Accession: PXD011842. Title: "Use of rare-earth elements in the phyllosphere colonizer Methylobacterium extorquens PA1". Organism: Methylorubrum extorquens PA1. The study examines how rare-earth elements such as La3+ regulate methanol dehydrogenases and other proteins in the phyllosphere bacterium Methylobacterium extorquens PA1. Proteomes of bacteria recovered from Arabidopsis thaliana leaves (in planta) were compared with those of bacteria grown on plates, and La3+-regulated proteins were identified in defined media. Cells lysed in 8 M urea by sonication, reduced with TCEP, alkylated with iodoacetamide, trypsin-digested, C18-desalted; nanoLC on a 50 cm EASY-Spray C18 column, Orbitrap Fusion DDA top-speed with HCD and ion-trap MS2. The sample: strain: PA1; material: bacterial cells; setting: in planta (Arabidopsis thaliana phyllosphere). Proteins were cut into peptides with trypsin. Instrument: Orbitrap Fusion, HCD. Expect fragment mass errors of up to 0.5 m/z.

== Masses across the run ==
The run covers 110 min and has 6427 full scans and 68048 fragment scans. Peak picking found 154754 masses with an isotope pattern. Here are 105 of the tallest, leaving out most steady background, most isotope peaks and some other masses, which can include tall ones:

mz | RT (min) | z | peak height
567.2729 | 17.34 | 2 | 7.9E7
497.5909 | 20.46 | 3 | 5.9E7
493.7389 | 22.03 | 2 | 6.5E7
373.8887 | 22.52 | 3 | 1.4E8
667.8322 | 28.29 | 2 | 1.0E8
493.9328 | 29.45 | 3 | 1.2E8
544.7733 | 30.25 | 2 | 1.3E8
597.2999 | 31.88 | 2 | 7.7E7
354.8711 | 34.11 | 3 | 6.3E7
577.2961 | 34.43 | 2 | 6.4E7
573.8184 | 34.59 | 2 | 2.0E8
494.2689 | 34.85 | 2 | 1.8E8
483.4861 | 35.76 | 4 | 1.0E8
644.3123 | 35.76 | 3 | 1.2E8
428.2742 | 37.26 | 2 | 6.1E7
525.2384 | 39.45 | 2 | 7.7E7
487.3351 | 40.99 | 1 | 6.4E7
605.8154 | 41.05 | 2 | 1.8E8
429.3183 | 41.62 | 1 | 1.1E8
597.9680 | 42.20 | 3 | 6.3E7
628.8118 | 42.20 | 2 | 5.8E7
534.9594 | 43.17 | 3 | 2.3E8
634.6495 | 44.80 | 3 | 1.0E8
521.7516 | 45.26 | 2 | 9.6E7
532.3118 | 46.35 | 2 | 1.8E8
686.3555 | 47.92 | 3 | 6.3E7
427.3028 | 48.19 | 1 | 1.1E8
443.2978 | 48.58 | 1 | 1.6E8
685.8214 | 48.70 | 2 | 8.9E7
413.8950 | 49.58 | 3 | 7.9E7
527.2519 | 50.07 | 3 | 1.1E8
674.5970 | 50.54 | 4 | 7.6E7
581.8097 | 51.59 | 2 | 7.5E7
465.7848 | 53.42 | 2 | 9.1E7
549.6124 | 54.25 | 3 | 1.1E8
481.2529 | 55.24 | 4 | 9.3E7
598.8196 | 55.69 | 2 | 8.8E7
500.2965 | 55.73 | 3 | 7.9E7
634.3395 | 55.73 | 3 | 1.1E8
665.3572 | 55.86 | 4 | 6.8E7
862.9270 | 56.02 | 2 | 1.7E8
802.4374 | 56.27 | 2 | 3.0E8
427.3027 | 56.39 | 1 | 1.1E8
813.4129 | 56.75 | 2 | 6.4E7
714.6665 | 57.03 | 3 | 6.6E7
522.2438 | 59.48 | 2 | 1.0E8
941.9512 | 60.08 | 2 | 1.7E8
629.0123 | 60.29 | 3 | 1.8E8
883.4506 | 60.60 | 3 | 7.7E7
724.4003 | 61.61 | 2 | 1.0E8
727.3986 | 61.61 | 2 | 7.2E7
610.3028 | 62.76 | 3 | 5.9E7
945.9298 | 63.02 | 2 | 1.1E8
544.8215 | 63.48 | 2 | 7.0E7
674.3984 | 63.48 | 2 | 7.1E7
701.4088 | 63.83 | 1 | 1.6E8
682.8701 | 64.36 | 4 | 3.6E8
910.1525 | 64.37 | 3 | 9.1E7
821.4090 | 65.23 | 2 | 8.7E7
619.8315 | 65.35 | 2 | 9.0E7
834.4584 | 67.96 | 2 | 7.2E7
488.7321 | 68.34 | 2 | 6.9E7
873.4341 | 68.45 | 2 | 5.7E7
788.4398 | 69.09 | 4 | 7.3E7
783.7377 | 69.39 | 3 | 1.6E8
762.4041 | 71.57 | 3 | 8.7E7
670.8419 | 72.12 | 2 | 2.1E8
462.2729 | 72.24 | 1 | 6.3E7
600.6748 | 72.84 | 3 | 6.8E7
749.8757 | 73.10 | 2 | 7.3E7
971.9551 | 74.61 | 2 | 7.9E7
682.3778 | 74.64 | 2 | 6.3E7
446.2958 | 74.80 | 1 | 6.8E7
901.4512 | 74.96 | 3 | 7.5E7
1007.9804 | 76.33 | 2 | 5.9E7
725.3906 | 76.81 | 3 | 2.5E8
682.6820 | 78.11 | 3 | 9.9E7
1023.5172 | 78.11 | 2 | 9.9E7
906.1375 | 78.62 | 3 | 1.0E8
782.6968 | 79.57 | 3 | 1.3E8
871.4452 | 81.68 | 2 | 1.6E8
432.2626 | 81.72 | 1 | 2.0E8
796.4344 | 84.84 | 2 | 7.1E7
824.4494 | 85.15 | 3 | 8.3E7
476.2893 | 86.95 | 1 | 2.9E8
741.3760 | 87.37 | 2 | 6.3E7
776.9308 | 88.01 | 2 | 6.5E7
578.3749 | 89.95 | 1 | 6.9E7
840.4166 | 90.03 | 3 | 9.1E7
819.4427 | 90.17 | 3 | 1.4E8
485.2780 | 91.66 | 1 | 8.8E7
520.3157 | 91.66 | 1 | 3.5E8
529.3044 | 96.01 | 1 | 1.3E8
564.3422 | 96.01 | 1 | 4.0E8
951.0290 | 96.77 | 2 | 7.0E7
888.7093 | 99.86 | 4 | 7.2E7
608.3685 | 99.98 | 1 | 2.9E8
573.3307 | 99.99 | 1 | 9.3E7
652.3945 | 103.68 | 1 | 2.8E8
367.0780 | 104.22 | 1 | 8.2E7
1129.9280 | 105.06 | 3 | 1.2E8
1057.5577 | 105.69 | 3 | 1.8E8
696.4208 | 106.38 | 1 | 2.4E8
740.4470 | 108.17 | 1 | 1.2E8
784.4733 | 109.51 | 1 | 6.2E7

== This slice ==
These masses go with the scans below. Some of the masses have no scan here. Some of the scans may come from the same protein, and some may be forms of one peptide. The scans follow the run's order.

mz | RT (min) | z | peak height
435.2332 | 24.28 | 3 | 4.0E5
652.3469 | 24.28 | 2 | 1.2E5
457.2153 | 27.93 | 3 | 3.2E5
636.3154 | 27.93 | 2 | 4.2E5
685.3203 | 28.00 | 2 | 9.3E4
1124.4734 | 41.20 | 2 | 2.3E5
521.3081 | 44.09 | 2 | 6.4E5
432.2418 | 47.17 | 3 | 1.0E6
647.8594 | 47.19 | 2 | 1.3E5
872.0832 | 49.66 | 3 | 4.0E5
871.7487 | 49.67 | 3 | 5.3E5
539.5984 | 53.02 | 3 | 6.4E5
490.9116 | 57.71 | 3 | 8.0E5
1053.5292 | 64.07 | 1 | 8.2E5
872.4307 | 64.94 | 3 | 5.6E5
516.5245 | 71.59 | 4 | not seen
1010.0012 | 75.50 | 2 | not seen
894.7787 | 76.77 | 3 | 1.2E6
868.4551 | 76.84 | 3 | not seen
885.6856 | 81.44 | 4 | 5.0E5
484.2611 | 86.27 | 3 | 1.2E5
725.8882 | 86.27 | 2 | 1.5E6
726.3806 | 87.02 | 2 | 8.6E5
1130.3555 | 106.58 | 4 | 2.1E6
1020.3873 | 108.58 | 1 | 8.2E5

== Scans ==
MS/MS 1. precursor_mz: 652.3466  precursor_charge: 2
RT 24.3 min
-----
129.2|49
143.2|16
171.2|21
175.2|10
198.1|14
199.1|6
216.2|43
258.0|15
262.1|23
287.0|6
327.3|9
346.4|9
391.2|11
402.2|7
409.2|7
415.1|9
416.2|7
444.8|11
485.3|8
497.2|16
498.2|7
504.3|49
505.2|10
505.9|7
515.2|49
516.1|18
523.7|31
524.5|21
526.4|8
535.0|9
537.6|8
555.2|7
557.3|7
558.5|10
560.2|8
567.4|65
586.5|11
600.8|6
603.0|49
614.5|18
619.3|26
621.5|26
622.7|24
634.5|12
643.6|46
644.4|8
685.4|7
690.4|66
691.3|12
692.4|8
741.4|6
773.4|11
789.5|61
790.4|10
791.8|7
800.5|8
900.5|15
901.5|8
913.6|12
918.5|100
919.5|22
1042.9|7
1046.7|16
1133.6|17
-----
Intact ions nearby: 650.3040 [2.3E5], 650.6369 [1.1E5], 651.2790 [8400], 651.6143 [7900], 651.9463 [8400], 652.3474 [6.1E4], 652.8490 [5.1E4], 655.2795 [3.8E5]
Peptide call: VASKEVADLESR
Estimated confidence: secure
From: Uncharacterized protein (BK022_10095, A0A1S1P7Y0, Methylorubrum extorquens)
What each peak is: y8 = 918.5; y6 = 690.4; y10^2 = 567.4; y7 = 789.5; b5 = 515.2; y4 = 504.3; y11^2 = 603.0; precursor-H2O^2 = 643.6; y9^2 = 523.7; y5 = 619.3; y2 = 262.1; y8 13C = 919.5; b2 = 171.2; b6 = 614.5; b5 13C = 516.1; y10 = 1133.6; b5-H2O = 497.2; a2 = 143.2; y9 = 1046.7; y8-H2O = 900.5; b3 = 258.0; b9 = 913.6; y6 13C = 691.3; y3 = 391.2; y4 13C = 505.2; y1 = 175.2; y7 13C = 790.4; y10-H2O^2 = 558.5; b8 = 800.5; b7 = 685.4

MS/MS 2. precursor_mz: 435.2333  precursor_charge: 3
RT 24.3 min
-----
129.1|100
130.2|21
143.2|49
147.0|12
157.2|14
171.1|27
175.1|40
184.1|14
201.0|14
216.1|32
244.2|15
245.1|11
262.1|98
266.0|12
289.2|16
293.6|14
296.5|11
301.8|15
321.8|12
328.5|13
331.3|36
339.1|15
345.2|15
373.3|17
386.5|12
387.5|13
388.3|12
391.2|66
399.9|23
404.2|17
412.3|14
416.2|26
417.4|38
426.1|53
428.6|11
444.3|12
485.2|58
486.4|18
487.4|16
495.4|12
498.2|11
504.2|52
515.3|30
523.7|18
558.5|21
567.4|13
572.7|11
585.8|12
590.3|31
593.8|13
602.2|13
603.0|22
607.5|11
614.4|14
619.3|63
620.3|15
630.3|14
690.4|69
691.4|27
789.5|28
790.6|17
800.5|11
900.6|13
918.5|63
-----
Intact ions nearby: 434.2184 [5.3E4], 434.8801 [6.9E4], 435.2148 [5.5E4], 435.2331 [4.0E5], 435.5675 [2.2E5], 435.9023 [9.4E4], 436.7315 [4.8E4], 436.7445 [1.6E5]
Same neutral mass as scan 1, at another charge and at about the same time. The peaks in common include that scan's y3, y4, y5, y6, y7, y8, y10^2 and y11^2.
Peptide call: VASKEVADLESR
Estimated confidence: secure
From: Uncharacterized protein (BK022_10095, A0A1S1P7Y0, Methylorubrum extorquens)
What each peak is: y2 = 262.1; y6 = 690.4; y3 = 391.2; y5 = 619.3; y8 = 918.5; y4 = 504.2; a2 = 143.2; y1 = 175.1; b5 = 515.3; y7 = 789.5; y6 13C = 691.4; b2 = 171.1; y11^2 = 603.0; y7 13C = 790.6; y5 13C = 620.3; y1-H2O = 157.2; b6 = 614.4; y10^2 = 567.4; b8 = 800.5; b5-NH3 = 498.2

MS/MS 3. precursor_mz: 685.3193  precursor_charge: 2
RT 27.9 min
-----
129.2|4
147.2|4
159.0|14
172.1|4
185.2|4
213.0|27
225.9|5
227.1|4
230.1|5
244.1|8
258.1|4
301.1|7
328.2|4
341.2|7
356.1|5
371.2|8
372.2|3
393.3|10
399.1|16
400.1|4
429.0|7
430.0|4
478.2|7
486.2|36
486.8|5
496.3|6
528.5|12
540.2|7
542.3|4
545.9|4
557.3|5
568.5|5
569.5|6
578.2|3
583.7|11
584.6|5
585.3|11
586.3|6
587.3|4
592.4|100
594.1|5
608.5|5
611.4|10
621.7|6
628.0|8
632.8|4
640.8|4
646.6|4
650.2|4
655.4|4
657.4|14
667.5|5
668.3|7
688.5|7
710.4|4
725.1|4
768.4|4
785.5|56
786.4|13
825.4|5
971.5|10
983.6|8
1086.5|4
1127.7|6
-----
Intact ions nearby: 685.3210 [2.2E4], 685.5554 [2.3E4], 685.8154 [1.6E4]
Peptide call: ADPDWPC(cam)PQRK
Estimated confidence: secure
From: Uncharacterized protein (BK022_10095, A0A1S1P7Y0, Methylorubrum extorquens)
What each peak is: y9^2 = 592.4; y6 = 785.5; y7^2 = 486.2; b4 = 399.1; y6 13C = 786.4; y4 = 528.5; b5 = 585.3; y6^2 = 393.3; y7 = 971.5; a4 = 371.2; y5 = 688.5; a5 = 557.3; y6-NH3 = 768.4; y1 = 147.2; b4 13C = 400.1; y8 = 1086.5; y1-H2O = 129.2

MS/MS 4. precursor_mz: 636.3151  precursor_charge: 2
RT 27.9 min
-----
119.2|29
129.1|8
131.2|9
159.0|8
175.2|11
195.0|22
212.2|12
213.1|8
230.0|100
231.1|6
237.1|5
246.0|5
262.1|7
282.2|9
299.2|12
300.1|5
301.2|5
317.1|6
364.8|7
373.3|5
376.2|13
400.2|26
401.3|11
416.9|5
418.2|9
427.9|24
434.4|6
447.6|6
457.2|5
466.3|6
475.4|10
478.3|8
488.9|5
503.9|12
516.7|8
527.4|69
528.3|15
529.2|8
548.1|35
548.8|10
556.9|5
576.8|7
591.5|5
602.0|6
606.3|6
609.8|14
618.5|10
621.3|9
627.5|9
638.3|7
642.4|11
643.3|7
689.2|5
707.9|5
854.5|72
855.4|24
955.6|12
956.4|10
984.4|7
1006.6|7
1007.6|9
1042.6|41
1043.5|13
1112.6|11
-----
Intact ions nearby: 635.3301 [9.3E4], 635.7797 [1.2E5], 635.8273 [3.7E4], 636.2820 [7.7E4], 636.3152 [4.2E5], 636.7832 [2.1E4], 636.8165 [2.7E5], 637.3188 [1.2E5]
Peptide call: TQSTPDDPALAR
Estimated confidence: secure
From: DUF1285 domain-containing protein (KEC54_08480, A0AAX3WIZ1, Methylorubrum extorquens)
What each peak is: b2 = 230.0; y8 = 854.5; y5 = 527.4; y10 = 1042.6; b4-H2O = 400.2; y8^2 = 427.9; y8 13C = 855.4; y5 13C = 528.3; y10 13C = 1043.5; y9 = 955.6; b2-H2O = 212.2; b3-H2O = 299.2; y6 = 642.4; y1 = 175.2; precursor-H2O^2 = 627.5; b4 = 418.2; y9^2 = 478.3; y11-H2O^2 = 576.8; b3 = 317.1

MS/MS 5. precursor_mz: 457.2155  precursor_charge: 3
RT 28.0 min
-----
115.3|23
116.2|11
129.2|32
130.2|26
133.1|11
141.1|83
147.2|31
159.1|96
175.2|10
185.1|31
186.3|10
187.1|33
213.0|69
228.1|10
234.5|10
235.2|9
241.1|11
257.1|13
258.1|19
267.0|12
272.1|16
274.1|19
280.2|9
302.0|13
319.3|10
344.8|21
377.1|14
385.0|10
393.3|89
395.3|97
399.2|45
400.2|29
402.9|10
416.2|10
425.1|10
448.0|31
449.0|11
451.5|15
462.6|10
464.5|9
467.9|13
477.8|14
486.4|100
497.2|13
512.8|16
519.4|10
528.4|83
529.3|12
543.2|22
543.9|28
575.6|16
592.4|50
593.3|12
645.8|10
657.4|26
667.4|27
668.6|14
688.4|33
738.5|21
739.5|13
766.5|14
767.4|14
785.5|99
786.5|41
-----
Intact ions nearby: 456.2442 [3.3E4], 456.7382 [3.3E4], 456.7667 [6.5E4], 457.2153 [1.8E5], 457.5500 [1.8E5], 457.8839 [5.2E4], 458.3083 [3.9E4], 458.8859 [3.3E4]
Same neutral mass as scan 3, at another charge and at about the same time. Recurring here: scan 3's b4, y1, y4, y5, y6, y6^2, y7^2 and y9^2.
Peptide call: ADPDWPC(cam)PQRK
Estimated confidence: secure
From: Uncharacterized protein (BK022_10095, A0A1S1P7Y0, Methylorubrum extorquens)
What each peak is: y7^2 = 486.4; y6 = 785.5; y9^3 = 395.3; immonium W = 159.1; y6^2 = 393.3; y4 = 528.4; y9^2 = 592.4; b4 = 399.2; y6 13C = 786.5; b2 = 187.1; y5 = 688.4; y1-H2O = 129.2; y1 = 147.2; y8^2 = 543.9; y5^2 = 344.8; precursor-H2O^3 = 451.5; y4 13C = 529.3

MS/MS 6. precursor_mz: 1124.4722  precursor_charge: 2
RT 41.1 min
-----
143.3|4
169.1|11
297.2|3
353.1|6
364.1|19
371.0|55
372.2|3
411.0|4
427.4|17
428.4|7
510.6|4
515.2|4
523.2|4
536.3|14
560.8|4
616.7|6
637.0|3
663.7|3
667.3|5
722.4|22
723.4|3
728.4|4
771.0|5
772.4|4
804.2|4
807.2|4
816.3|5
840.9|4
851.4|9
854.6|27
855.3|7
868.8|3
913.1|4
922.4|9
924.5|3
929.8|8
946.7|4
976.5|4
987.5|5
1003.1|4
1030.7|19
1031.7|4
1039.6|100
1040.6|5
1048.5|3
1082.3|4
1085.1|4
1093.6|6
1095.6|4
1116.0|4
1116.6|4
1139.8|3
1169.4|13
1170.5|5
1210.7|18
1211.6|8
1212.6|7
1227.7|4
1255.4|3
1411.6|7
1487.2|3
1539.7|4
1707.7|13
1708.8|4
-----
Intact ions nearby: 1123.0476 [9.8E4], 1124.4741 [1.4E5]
Peptide call: AVPASDPAQNQSC(cam)AEWGDGC(cam)K
Estimated confidence: secure
From: Uncharacterized protein (BK022_16385, A0A1S1P3K7, Methylorubrum extorquens)
What each peak is: y19^2 = 1039.6; y15^2 = 854.6; y6 = 722.4; y3 = 364.1; y19-H2O^2 = 1030.7; y5 = 536.3; y10 = 1169.4; y15 = 1707.7; y8 = 922.4; y7 = 851.4; y12 = 1411.6; y10 13C = 1170.5; y13 = 1539.7; b6-H2O = 523.2; y15 13C = 1708.8; y9 = 1082.3; a2 = 143.3; y6 13C = 723.4

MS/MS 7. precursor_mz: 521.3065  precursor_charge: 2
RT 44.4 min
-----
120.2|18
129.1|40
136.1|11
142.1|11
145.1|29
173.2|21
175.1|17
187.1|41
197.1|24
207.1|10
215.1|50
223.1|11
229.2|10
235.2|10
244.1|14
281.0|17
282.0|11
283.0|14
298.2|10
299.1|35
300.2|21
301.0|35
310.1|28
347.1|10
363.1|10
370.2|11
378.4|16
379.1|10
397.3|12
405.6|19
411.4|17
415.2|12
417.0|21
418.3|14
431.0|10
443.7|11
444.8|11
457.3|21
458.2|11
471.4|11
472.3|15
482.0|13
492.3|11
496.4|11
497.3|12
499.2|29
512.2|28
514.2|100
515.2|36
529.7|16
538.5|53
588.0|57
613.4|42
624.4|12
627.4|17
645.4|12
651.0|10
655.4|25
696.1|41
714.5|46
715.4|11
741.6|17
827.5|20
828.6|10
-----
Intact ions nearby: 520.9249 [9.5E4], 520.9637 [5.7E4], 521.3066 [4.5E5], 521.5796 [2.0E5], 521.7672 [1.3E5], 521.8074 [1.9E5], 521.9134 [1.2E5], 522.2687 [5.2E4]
Peptide call: LTLTVGPGGAR
Estimated confidence: secure
From: Serine hydrolase (KEC54_22765, A0AAX3WF79, Methylorubrum extorquens)
What each peak is: y6 = 514.2; b2 = 215.1; y8 = 714.5; y7 = 613.4; a2 = 187.1; y6 13C = 515.2; b2-H2O = 197.1; y5 = 457.3; y9 = 827.5; y1 = 175.1; b4-H2O = 411.4; y6-NH3 = 497.3; y8 13C = 715.4; y5^2 or y2-NH3 = 229.2; y9 13C = 828.6

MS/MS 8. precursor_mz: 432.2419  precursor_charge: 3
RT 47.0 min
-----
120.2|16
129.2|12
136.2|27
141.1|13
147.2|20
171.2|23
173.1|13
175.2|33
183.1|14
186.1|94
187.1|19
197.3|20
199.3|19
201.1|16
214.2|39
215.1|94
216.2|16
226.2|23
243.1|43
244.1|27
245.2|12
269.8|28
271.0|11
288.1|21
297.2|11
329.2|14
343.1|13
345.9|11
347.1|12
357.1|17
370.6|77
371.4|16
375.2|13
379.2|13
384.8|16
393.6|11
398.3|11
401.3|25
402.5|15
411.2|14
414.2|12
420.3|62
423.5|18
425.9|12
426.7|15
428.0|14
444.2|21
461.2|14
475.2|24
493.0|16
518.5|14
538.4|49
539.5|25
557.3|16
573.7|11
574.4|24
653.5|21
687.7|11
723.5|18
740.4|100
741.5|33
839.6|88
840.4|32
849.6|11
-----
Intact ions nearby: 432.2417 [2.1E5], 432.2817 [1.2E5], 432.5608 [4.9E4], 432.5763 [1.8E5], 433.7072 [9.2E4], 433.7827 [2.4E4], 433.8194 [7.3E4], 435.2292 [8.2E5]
Peptide call: LENVVSDHLLR
Estimated confidence: secure
From: DUF2218 domain-containing protein (KEC54_19070, A0AAX3WB42, Methylorubrum extorquens)
What each peak is: y6 = 740.4; a2 = 215.1; y7 = 839.6; y6^2 = 370.6; y7^2 = 420.3; y4 = 538.4; b2 = 243.1; y1 = 175.2; y6 13C = 741.5; y7 13C = 840.4; y3 = 401.3; y5 = 653.5; y2 = 288.1; b3 = 357.1; a3 = 329.2; b7^2 = 379.2

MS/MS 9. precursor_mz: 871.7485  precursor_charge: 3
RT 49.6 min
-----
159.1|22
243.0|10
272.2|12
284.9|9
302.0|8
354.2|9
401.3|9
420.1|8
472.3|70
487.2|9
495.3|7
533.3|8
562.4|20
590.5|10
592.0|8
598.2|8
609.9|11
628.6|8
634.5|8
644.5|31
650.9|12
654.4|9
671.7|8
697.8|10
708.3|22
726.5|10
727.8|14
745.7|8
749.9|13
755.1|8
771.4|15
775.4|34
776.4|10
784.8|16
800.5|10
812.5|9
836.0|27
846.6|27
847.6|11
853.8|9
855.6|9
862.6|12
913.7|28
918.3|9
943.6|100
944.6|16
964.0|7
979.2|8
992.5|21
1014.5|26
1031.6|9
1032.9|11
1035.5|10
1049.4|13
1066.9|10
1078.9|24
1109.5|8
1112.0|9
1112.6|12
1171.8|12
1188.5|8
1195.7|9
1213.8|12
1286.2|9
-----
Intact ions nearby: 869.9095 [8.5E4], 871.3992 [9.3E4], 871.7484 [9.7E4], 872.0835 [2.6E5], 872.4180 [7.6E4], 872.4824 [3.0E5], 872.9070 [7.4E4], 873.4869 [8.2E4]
Peptide call: DGVWTAGTERDPDAQAPAGGVSSNVR
Estimated confidence: probable
From: Serine hydrolase (KEC54_22765, A0AAX3WF79, Methylorubrum extorquens)
What each peak is: y10 = 943.6; y10^2 = 472.3; y8 = 775.4; y6-NH3 = 644.5; y18^2 = 913.7; b16^2 = 836.0; y9 = 846.6; y11 = 1014.5; y22^2 = 1078.9; immonium W = 159.1; y20^2 = 992.5; y5 = 562.4; y10 13C = 944.6; b3 = 272.2; y13 = 1213.8; y23^2 = 1171.8; y9 13C = 847.6; y8 13C = 776.4; b15^2 = 800.5; y13-H2O = 1195.7; b11 = 1188.5; b12-H2O^2 = 634.5; y19^2 = 964.0

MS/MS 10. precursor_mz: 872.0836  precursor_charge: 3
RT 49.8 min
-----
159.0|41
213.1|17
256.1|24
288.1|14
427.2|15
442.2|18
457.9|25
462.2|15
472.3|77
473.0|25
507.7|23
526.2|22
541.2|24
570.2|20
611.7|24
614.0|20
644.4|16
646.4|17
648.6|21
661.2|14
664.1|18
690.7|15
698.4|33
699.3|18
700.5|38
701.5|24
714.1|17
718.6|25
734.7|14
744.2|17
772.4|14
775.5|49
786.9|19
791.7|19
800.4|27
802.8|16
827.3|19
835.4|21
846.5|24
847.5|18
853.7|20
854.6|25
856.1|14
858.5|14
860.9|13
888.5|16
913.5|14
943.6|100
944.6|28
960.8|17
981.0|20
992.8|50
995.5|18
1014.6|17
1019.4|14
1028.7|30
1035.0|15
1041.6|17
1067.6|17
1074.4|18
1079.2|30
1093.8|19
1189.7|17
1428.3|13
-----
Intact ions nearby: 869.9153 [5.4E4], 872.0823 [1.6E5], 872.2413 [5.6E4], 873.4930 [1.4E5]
Peptide call: DGVWTAGTERDPDAQAPAGGVSSNVR via the M+1 peak
Estimated confidence: probable
From: Serine hydrolase (KEC54_22765, A0AAX3WF79, Methylorubrum extorquens)
What each peak is: y10 = 943.6; y10^2 = 472.3; y20^2 = 992.8; y8 = 775.5; y7-H2O or b13^2 = 700.5; y10 13C = 944.6; b15^2 = 800.4; y7 = 718.6; y9 = 846.5; b15-H2O^2 = 791.7; y11 = 1014.6; y6-NH3 = 644.4; y18^2 = 913.5

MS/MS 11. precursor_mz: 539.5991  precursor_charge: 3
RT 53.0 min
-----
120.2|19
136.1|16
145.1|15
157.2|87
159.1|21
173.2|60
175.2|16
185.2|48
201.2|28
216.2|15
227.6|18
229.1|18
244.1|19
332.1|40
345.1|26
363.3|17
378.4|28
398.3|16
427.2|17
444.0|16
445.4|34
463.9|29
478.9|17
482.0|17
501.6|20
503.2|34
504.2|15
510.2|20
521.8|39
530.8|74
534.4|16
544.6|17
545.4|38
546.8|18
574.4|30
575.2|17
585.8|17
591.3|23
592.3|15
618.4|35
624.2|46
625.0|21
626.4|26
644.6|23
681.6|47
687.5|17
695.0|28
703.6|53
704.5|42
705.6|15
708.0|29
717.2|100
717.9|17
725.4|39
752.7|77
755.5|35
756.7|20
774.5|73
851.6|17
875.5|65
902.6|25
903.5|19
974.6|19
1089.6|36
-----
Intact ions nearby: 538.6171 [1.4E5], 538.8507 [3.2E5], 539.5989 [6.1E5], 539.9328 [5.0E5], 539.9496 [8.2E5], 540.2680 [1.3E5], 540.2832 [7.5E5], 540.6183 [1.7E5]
Peptide call: IAADGTWFHDGSAIR
Estimated confidence: secure
From: DUF1285 domain-containing protein (KEC54_08480, A0AAX3WIZ1, Methylorubrum extorquens)
What each peak is: y13^2 = 717.2; a2 or y1-H2O = 157.2; y14^2 = 752.7; b2 = 185.2; y12^2 = 681.6; y11^2 = 624.2; y7 = 755.5; y6 = 618.4; y5 = 503.2; y7^2 = 378.4; y8 = 902.6; immonium W = 159.1; y7 13C = 756.7; immonium F = 120.2; y1 = 175.2; y5 13C = 504.2

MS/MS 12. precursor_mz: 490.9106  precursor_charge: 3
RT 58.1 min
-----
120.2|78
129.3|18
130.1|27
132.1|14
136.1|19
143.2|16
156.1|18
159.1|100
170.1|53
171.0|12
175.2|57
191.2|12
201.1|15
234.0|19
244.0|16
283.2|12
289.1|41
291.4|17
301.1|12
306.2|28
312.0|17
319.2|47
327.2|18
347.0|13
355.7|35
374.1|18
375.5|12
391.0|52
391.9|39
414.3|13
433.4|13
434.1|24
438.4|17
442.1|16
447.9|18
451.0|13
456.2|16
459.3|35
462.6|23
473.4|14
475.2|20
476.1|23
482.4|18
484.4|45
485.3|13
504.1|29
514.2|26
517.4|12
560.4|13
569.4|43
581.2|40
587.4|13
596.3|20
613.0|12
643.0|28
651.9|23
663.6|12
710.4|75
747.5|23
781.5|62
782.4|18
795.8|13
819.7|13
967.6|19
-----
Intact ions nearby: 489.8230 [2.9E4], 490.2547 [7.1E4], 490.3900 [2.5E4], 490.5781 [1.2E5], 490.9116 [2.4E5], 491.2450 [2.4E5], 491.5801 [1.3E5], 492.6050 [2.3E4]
Peptide call: WFGIWAGGHFHR
Estimated confidence: uncertain
Lower-ranked matches: WFGLWAGGHFHR [uncertain]
The sequence fits with Ile and with Leu.
From: DUF1285 domain-containing protein (KEC54_08480, A0AAX3WIZ1, Methylorubrum extorquens)
What each peak is, assuming the first: immonium W = 159.1; immonium F = 120.2; y6 = 710.4; y7 = 781.5; y1 = 175.2; y7^2 = 391.0; y8^2 = 484.4; y10^2 = 569.4; y6^2 = 355.7; y3 = 459.3; a2 = 306.2; y11^2 = 643.0; y4 = 596.3; y8 = 967.6; y5^2 = 327.2; y7 13C = 782.4; b8^2 = 438.4

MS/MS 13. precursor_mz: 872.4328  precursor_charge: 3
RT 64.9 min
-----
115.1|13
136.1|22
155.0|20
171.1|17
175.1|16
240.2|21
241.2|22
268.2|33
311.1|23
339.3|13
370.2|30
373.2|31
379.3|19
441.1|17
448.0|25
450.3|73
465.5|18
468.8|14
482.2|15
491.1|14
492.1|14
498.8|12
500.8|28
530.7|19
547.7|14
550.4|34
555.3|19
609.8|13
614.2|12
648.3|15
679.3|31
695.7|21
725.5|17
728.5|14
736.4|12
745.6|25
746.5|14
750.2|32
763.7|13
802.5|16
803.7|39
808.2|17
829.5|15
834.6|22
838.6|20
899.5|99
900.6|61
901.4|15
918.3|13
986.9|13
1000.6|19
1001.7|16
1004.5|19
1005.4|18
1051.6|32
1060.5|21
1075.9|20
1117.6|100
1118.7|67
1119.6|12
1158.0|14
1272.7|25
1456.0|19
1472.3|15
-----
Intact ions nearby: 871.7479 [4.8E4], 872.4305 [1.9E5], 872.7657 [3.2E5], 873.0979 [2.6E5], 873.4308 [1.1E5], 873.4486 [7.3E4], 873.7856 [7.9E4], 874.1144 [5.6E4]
Peptide call: RIGEETAC(cam)SLPGIAC(cam)TPGPVTC(cam)LR
Estimated confidence: probable
From: Uncharacterized protein (BK022_16385, A0A1S1P3K7, Methylorubrum extorquens)
What each peak is: b10 = 1117.6; y8 = 899.5; y8^2 = 450.3; b10 13C = 1118.7; y8 13C = 900.6; y14^2 = 750.2; y6^2 = 373.2; y9^2 = 500.8; y3 = 448.0; y6 = 745.6; b7^2 = 379.3; y9 = 1000.6; b9 = 1004.5; b15^2 = 808.2; y1 = 175.1; y7 = 802.5; y5 = 648.3; y6 13C = 746.5; b14^2 = 728.5

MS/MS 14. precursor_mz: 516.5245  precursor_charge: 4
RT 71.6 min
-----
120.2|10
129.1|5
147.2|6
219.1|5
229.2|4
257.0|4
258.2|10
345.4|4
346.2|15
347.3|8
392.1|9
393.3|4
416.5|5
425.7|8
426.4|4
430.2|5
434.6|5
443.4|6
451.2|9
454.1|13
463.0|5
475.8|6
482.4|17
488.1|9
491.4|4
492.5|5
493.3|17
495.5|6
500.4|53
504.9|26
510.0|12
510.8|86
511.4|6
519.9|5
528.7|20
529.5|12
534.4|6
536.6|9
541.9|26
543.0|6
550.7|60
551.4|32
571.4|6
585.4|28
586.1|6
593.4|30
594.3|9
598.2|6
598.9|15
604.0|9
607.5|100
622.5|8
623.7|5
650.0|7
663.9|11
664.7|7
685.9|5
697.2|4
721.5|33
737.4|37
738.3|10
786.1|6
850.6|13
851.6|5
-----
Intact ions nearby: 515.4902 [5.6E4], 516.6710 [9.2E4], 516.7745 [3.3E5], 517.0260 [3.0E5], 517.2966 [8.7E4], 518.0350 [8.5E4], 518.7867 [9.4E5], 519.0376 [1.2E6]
Peptide call: RTELREVDTLLDEFAQK
Estimated confidence: secure
From: Uncharacterized protein (BK022_10095, A0A1S1P7Y0, Methylorubrum extorquens)
What each peak is: b10^2 = 607.5; b9^2 = 550.7; b4 or b8^2 = 500.4; y6 = 737.4; b12^2 = 721.5; b9-H2O^2 = 541.9; y8^2 or b4-H2O = 482.4; y4 = 493.3; y3 = 346.2; y7 or b14-H2O^2 = 850.6; b11^2 = 663.9; y6 13C = 738.3; immonium F = 120.2; b2 = 258.2; y5 = 622.5; y1 = 147.2; b13^2 = 786.1

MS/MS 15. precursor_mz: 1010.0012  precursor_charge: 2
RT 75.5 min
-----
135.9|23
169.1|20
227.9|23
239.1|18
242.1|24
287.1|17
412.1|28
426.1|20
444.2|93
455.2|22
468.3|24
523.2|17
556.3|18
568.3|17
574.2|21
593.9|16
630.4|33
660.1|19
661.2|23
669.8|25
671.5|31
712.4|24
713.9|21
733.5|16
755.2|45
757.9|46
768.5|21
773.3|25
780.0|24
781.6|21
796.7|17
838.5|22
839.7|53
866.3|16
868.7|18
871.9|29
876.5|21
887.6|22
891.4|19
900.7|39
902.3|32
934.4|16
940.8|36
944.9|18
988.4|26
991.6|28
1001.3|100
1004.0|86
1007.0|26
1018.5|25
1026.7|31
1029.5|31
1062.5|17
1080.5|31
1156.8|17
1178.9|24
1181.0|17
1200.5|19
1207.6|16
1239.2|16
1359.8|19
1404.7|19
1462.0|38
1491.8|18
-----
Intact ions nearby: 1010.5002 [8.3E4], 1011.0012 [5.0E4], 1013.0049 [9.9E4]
Peptide call: EVDTLLDEFAQKADPAEK
Estimated confidence: probable
From: Uncharacterized protein (BK022_10095, A0A1S1P7Y0, Methylorubrum extorquens)
What each peak is: precursor-H2O^2 = 1001.3; y4 = 444.2; y13 = 1462.0; y6 = 630.4; b6 = 671.5; y15^2 = 838.5; b7-H2O = 768.5; b9 = 1062.5

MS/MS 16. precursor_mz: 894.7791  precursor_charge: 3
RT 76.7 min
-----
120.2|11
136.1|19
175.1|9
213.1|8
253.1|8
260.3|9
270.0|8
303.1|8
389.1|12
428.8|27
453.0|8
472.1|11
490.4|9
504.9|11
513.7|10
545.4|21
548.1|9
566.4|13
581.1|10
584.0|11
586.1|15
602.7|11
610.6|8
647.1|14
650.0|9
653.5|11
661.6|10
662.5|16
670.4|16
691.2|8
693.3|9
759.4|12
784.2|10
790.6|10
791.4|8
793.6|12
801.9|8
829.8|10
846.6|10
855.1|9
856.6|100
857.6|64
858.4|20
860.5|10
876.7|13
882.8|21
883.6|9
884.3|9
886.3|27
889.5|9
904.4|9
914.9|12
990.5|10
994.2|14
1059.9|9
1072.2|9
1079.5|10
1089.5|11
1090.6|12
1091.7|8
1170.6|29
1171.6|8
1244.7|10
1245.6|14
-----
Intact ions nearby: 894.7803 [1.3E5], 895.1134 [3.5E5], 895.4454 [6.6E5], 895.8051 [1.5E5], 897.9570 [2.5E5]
Peptide call: IFDERNQSVSYVC(cam)EVPTILEQR
Estimated confidence: secure
From: Uncharacterized protein (BK022_10095, A0A1S1P7Y0, Methylorubrum extorquens)
What each peak is: y7 = 856.6; y7 13C = 857.6; y7^2 = 428.8; y4 = 545.4; immonium Y = 136.1; b11^2 = 670.4; y6 = 759.4; immonium F = 120.2; b9 or y18^2 = 1089.5; b8 = 990.5; y10 = 1244.7; y1 = 175.1; y2 = 303.1; b4^2 = 253.1

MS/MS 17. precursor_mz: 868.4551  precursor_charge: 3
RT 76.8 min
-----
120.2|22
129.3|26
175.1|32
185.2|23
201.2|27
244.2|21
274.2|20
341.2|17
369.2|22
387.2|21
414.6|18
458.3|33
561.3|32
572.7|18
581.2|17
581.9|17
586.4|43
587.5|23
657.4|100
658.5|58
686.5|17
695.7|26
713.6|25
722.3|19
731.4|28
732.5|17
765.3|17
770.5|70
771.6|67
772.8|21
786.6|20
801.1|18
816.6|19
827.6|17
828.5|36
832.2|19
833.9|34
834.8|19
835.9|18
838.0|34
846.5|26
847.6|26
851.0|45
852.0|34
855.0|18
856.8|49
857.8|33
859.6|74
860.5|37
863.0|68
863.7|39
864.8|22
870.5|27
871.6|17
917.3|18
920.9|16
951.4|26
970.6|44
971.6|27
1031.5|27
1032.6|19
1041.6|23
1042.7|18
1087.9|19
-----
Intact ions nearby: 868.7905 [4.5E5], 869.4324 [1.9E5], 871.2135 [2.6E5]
Peptide call: EVASKTNDIAGDGTTTATVLAQAIVR via the M+1 peak
Estimated confidence: probable
What each peak is: y6 = 657.4; y7 = 770.5; y9 = 970.6; y5 = 586.4; y4 = 458.3; y1 = 175.1; a2 = 201.2; y9 13C = 971.6; y18-H2O^2 = 870.5; y10 = 1041.6; b4-H2O = 369.2; y3 or b4 = 387.2; y2 = 274.2; y10 13C = 1042.7; b19^2 = 917.3

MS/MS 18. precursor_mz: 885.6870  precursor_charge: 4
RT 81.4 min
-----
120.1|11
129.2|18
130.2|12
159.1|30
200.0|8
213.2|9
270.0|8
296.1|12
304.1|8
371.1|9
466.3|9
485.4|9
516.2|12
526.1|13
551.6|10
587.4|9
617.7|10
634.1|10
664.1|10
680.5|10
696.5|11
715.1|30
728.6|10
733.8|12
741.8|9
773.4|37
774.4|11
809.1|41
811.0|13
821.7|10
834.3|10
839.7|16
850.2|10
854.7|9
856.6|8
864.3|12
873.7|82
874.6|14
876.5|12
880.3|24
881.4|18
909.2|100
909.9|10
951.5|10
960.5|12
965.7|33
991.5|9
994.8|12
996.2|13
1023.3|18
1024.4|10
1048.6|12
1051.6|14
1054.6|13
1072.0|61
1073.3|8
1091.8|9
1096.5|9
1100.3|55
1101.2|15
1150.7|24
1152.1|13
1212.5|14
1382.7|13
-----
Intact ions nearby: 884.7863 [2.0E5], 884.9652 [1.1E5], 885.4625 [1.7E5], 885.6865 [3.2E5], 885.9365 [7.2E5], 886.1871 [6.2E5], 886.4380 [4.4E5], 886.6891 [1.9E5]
Peptide call: KVTTLGYGSFWTGPDLAEAGEWGSDREAAQLAR
Estimated confidence: probable
From: Uncharacterized protein (BK022_10095, A0A1S1P7Y0, Methylorubrum extorquens)
What each peak is: y17^2 = 909.2; y16^2 = 873.7; y21^2 = 1100.3; y15^2 = 809.1; y14^2 = 773.4; y18^2 = 965.7; immonium W = 159.1; y22^2 = 1150.7; y19^2 = 1023.3; b10 = 1054.6; b26-H2O^2 = 1382.7; y21^3 = 733.8; immonium F = 120.1; y12^2 = 680.5; y11^2 = 587.4; a2 = 200.0

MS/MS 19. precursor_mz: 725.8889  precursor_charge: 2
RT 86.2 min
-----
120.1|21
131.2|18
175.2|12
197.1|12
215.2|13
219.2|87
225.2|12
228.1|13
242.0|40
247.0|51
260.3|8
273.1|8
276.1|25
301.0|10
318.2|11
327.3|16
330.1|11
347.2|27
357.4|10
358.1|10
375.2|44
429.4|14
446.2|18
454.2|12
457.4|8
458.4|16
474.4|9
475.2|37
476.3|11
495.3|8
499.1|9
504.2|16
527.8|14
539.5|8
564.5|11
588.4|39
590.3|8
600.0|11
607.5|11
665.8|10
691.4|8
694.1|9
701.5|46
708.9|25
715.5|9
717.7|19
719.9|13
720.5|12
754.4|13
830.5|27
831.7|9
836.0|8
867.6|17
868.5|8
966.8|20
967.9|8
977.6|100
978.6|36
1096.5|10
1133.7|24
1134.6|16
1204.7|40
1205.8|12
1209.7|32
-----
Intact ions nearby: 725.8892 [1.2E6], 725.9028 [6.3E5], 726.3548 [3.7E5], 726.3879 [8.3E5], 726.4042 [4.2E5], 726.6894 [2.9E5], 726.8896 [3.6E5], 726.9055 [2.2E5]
Peptide call: VFAGVFEIINGER
Estimated confidence: secure
From: Uncharacterized protein (BK022_10095, A0A1S1P7Y0, Methylorubrum extorquens)
What each peak is: y8 = 977.6; a2 = 219.2; b2 = 247.0; y6 = 701.5; b4 = 375.2; y11 = 1204.7; y5 = 588.4; y4 = 475.2; y8 13C = 978.6; a4 = 347.2; y7 = 830.5; y10 = 1133.7; immonium F = 120.1; y10 13C = 1134.6; y1 = 175.2; y11 13C = 1205.8; y4 13C = 476.3; b3 = 318.2; b5 = 474.4

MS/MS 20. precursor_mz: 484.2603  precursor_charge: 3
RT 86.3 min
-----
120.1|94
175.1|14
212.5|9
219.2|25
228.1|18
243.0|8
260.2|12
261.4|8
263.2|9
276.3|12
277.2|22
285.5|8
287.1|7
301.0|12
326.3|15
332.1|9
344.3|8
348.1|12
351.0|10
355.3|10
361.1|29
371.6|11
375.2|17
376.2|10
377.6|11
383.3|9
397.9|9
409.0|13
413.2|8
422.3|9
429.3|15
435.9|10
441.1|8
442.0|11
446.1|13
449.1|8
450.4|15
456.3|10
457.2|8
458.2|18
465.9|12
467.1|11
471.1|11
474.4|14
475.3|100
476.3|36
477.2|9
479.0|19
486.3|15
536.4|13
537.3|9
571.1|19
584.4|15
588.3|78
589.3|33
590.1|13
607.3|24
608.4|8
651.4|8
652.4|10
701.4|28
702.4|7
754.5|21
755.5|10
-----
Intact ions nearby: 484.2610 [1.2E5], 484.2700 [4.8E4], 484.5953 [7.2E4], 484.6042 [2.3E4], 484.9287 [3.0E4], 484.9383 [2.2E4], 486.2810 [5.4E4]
Same neutral mass as scan 19, at another charge and at about the same time. Recurring here: that scan's b4, y1, y4, y5 and y6.
Peptide call: VFAGVFEIINGER
Estimated confidence: secure
From: Uncharacterized protein (BK022_10095, A0A1S1P7Y0, Methylorubrum extorquens)
What each peak is: y4 = 475.3; immonium F = 120.1; y5 = 588.3; y4 13C = 476.3; y5 13C = 589.3; y6 = 701.4; a2 = 219.2; y4-NH3 = 458.2; b4 = 375.2; y1 = 175.1; b5-H2O = 456.3; y3-NH3 = 344.3; y2-NH3 = 287.1; y6 13C = 702.4

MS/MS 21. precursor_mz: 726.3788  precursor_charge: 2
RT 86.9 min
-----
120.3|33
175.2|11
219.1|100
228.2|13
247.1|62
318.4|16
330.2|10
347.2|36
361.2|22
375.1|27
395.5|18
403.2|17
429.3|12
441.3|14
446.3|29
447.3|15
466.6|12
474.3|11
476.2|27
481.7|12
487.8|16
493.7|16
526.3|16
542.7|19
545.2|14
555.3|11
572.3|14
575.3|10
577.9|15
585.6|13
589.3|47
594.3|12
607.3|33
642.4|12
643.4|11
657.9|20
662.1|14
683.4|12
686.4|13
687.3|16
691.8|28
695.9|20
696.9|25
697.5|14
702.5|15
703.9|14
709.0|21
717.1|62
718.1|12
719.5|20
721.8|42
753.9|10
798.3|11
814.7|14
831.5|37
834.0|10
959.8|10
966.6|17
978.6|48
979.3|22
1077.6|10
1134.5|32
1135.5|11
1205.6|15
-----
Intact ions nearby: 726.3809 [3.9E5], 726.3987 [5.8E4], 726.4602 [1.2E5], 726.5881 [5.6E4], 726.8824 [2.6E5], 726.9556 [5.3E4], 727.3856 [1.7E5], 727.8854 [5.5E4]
Relative to scan 19, the neutral mass is about 0.98 Da heavier. Shared peaks include that scan's b2, b4, b5 and y1.
Peptide call: VFAGVFEIIN(deam)GER
Estimated confidence: secure
From: Uncharacterized protein (BK022_10095, A0A1S1P7Y0, Methylorubrum extorquens)
What each peak is: a2 = 219.1; b2 = 247.1; precursor-H2O^2 = 717.1; y8 = 978.6; y5 = 589.3; y7 = 831.5; a4 = 347.2; y10 = 1134.5; a5 = 446.3; y4 = 476.2; b4 = 375.1; y3 = 361.2; y6 = 702.5; y11 = 1205.6; y10 13C = 1135.5; b5 = 474.3; y1 = 175.2; y9 = 1077.6

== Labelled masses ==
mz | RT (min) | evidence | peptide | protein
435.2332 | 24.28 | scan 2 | VASKEVADLESR | Uncharacterized protein (A0A1S1P7Y0)
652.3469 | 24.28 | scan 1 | VASKEVADLESR | Uncharacterized protein (A0A1S1P7Y0)
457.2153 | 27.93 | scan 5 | ADPDWPC(cam)PQRK | Uncharacterized protein (A0A1S1P7Y0)
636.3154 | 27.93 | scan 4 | TQSTPDDPALAR | DUF1285 domain-containing protein (A0AAX3WIZ1)
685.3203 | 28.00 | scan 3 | ADPDWPC(cam)PQRK | Uncharacterized protein (A0A1S1P7Y0)
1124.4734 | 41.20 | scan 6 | AVPASDPAQNQSC(cam)AEWGDGC(cam)K | Uncharacterized protein (A0A1S1P3K7)
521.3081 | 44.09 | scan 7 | LTLTVGPGGAR | Serine hydrolase (A0AAX3WF79)
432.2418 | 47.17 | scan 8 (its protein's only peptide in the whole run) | LENVVSDHLLR | DUF2218 domain-containing protein (A0AAX3WB42) (rests on one peptide)
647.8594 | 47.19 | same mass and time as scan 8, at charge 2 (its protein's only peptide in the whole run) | LENVVSDHLLR | DUF2218 domain-containing protein (A0AAX3WB42) (rests on one peptide)
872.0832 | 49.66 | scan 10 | DGVWTAGTERDPDAQAPAGGVSSNVR via the M+1 peak | Serine hydrolase (A0AAX3WF79)
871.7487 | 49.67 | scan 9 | DGVWTAGTERDPDAQAPAGGVSSNVR | Serine hydrolase (A0AAX3WF79)
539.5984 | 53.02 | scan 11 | IAADGTWFHDGSAIR | DUF1285 domain-containing protein (A0AAX3WIZ1)
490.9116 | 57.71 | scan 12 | WFGIWAGGHFHR (I or L uncertain) | DUF1285 domain-containing protein (A0AAX3WIZ1)
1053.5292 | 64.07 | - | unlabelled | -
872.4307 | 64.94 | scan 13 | RIGEETAC(cam)SLPGIAC(cam)TPGPVTC(cam)LR | Uncharacterized protein (A0A1S1P3K7)
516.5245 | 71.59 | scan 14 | RTELREVDTLLDEFAQK | Uncharacterized protein (A0A1S1P7Y0)
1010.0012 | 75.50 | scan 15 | EVDTLLDEFAQKADPAEK | Uncharacterized protein (A0A1S1P7Y0)
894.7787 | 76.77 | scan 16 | IFDERNQSVSYVC(cam)EVPTILEQR | Uncharacterized protein (A0A1S1P7Y0)
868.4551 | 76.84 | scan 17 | EVASKTNDIAGDGTTTATVLAQAIVR via the M+1 peak | -
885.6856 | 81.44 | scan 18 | KVTTLGYGSFWTGPDLAEAGEWGSDREAAQLAR | Uncharacterized protein (A0A1S1P7Y0)
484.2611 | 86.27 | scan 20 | VFAGVFEIINGER | Uncharacterized protein (A0A1S1P7Y0)
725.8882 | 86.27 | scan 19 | VFAGVFEIINGER | Uncharacterized protein (A0A1S1P7Y0)
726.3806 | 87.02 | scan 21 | VFAGVFEIIN(deam)GER | Uncharacterized protein (A0A1S1P7Y0)
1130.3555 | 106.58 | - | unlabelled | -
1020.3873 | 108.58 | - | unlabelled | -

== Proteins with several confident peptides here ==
- Scans 1, 2, 3, 5, 14, 15, 16, 18, 19, 20 and 21: 7 peptides of Uncharacterized protein (BK022_10095, A0A1S1P7Y0, Methylorubrum extorquens). These scans cover residues 28-70, 76-98, 105-117, 159-170 and 177-198 of its 210 residues.
- Scans 4, 11 and 12: 3 peptides of DUF1285 domain-containing protein (KEC54_08480, A0AAX3WIZ1, Methylorubrum extorquens). These scans cover residues 2-13, 44-58 and 175-186 of its 193 residues.
- Scans 6 and 13: 2 peptides of Uncharacterized protein (BK022_16385, A0A1S1P3K7, Methylorubrum extorquens). These scans cover residues 47-67 and 71-94 of its 99 residues.
- Scans 7, 9 and 10: 2 peptides of Serine hydrolase (KEC54_22765, A0AAX3WF79, Methylorubrum extorquens). These scans cover residues 247-272 and 451-461 of its 519 residues.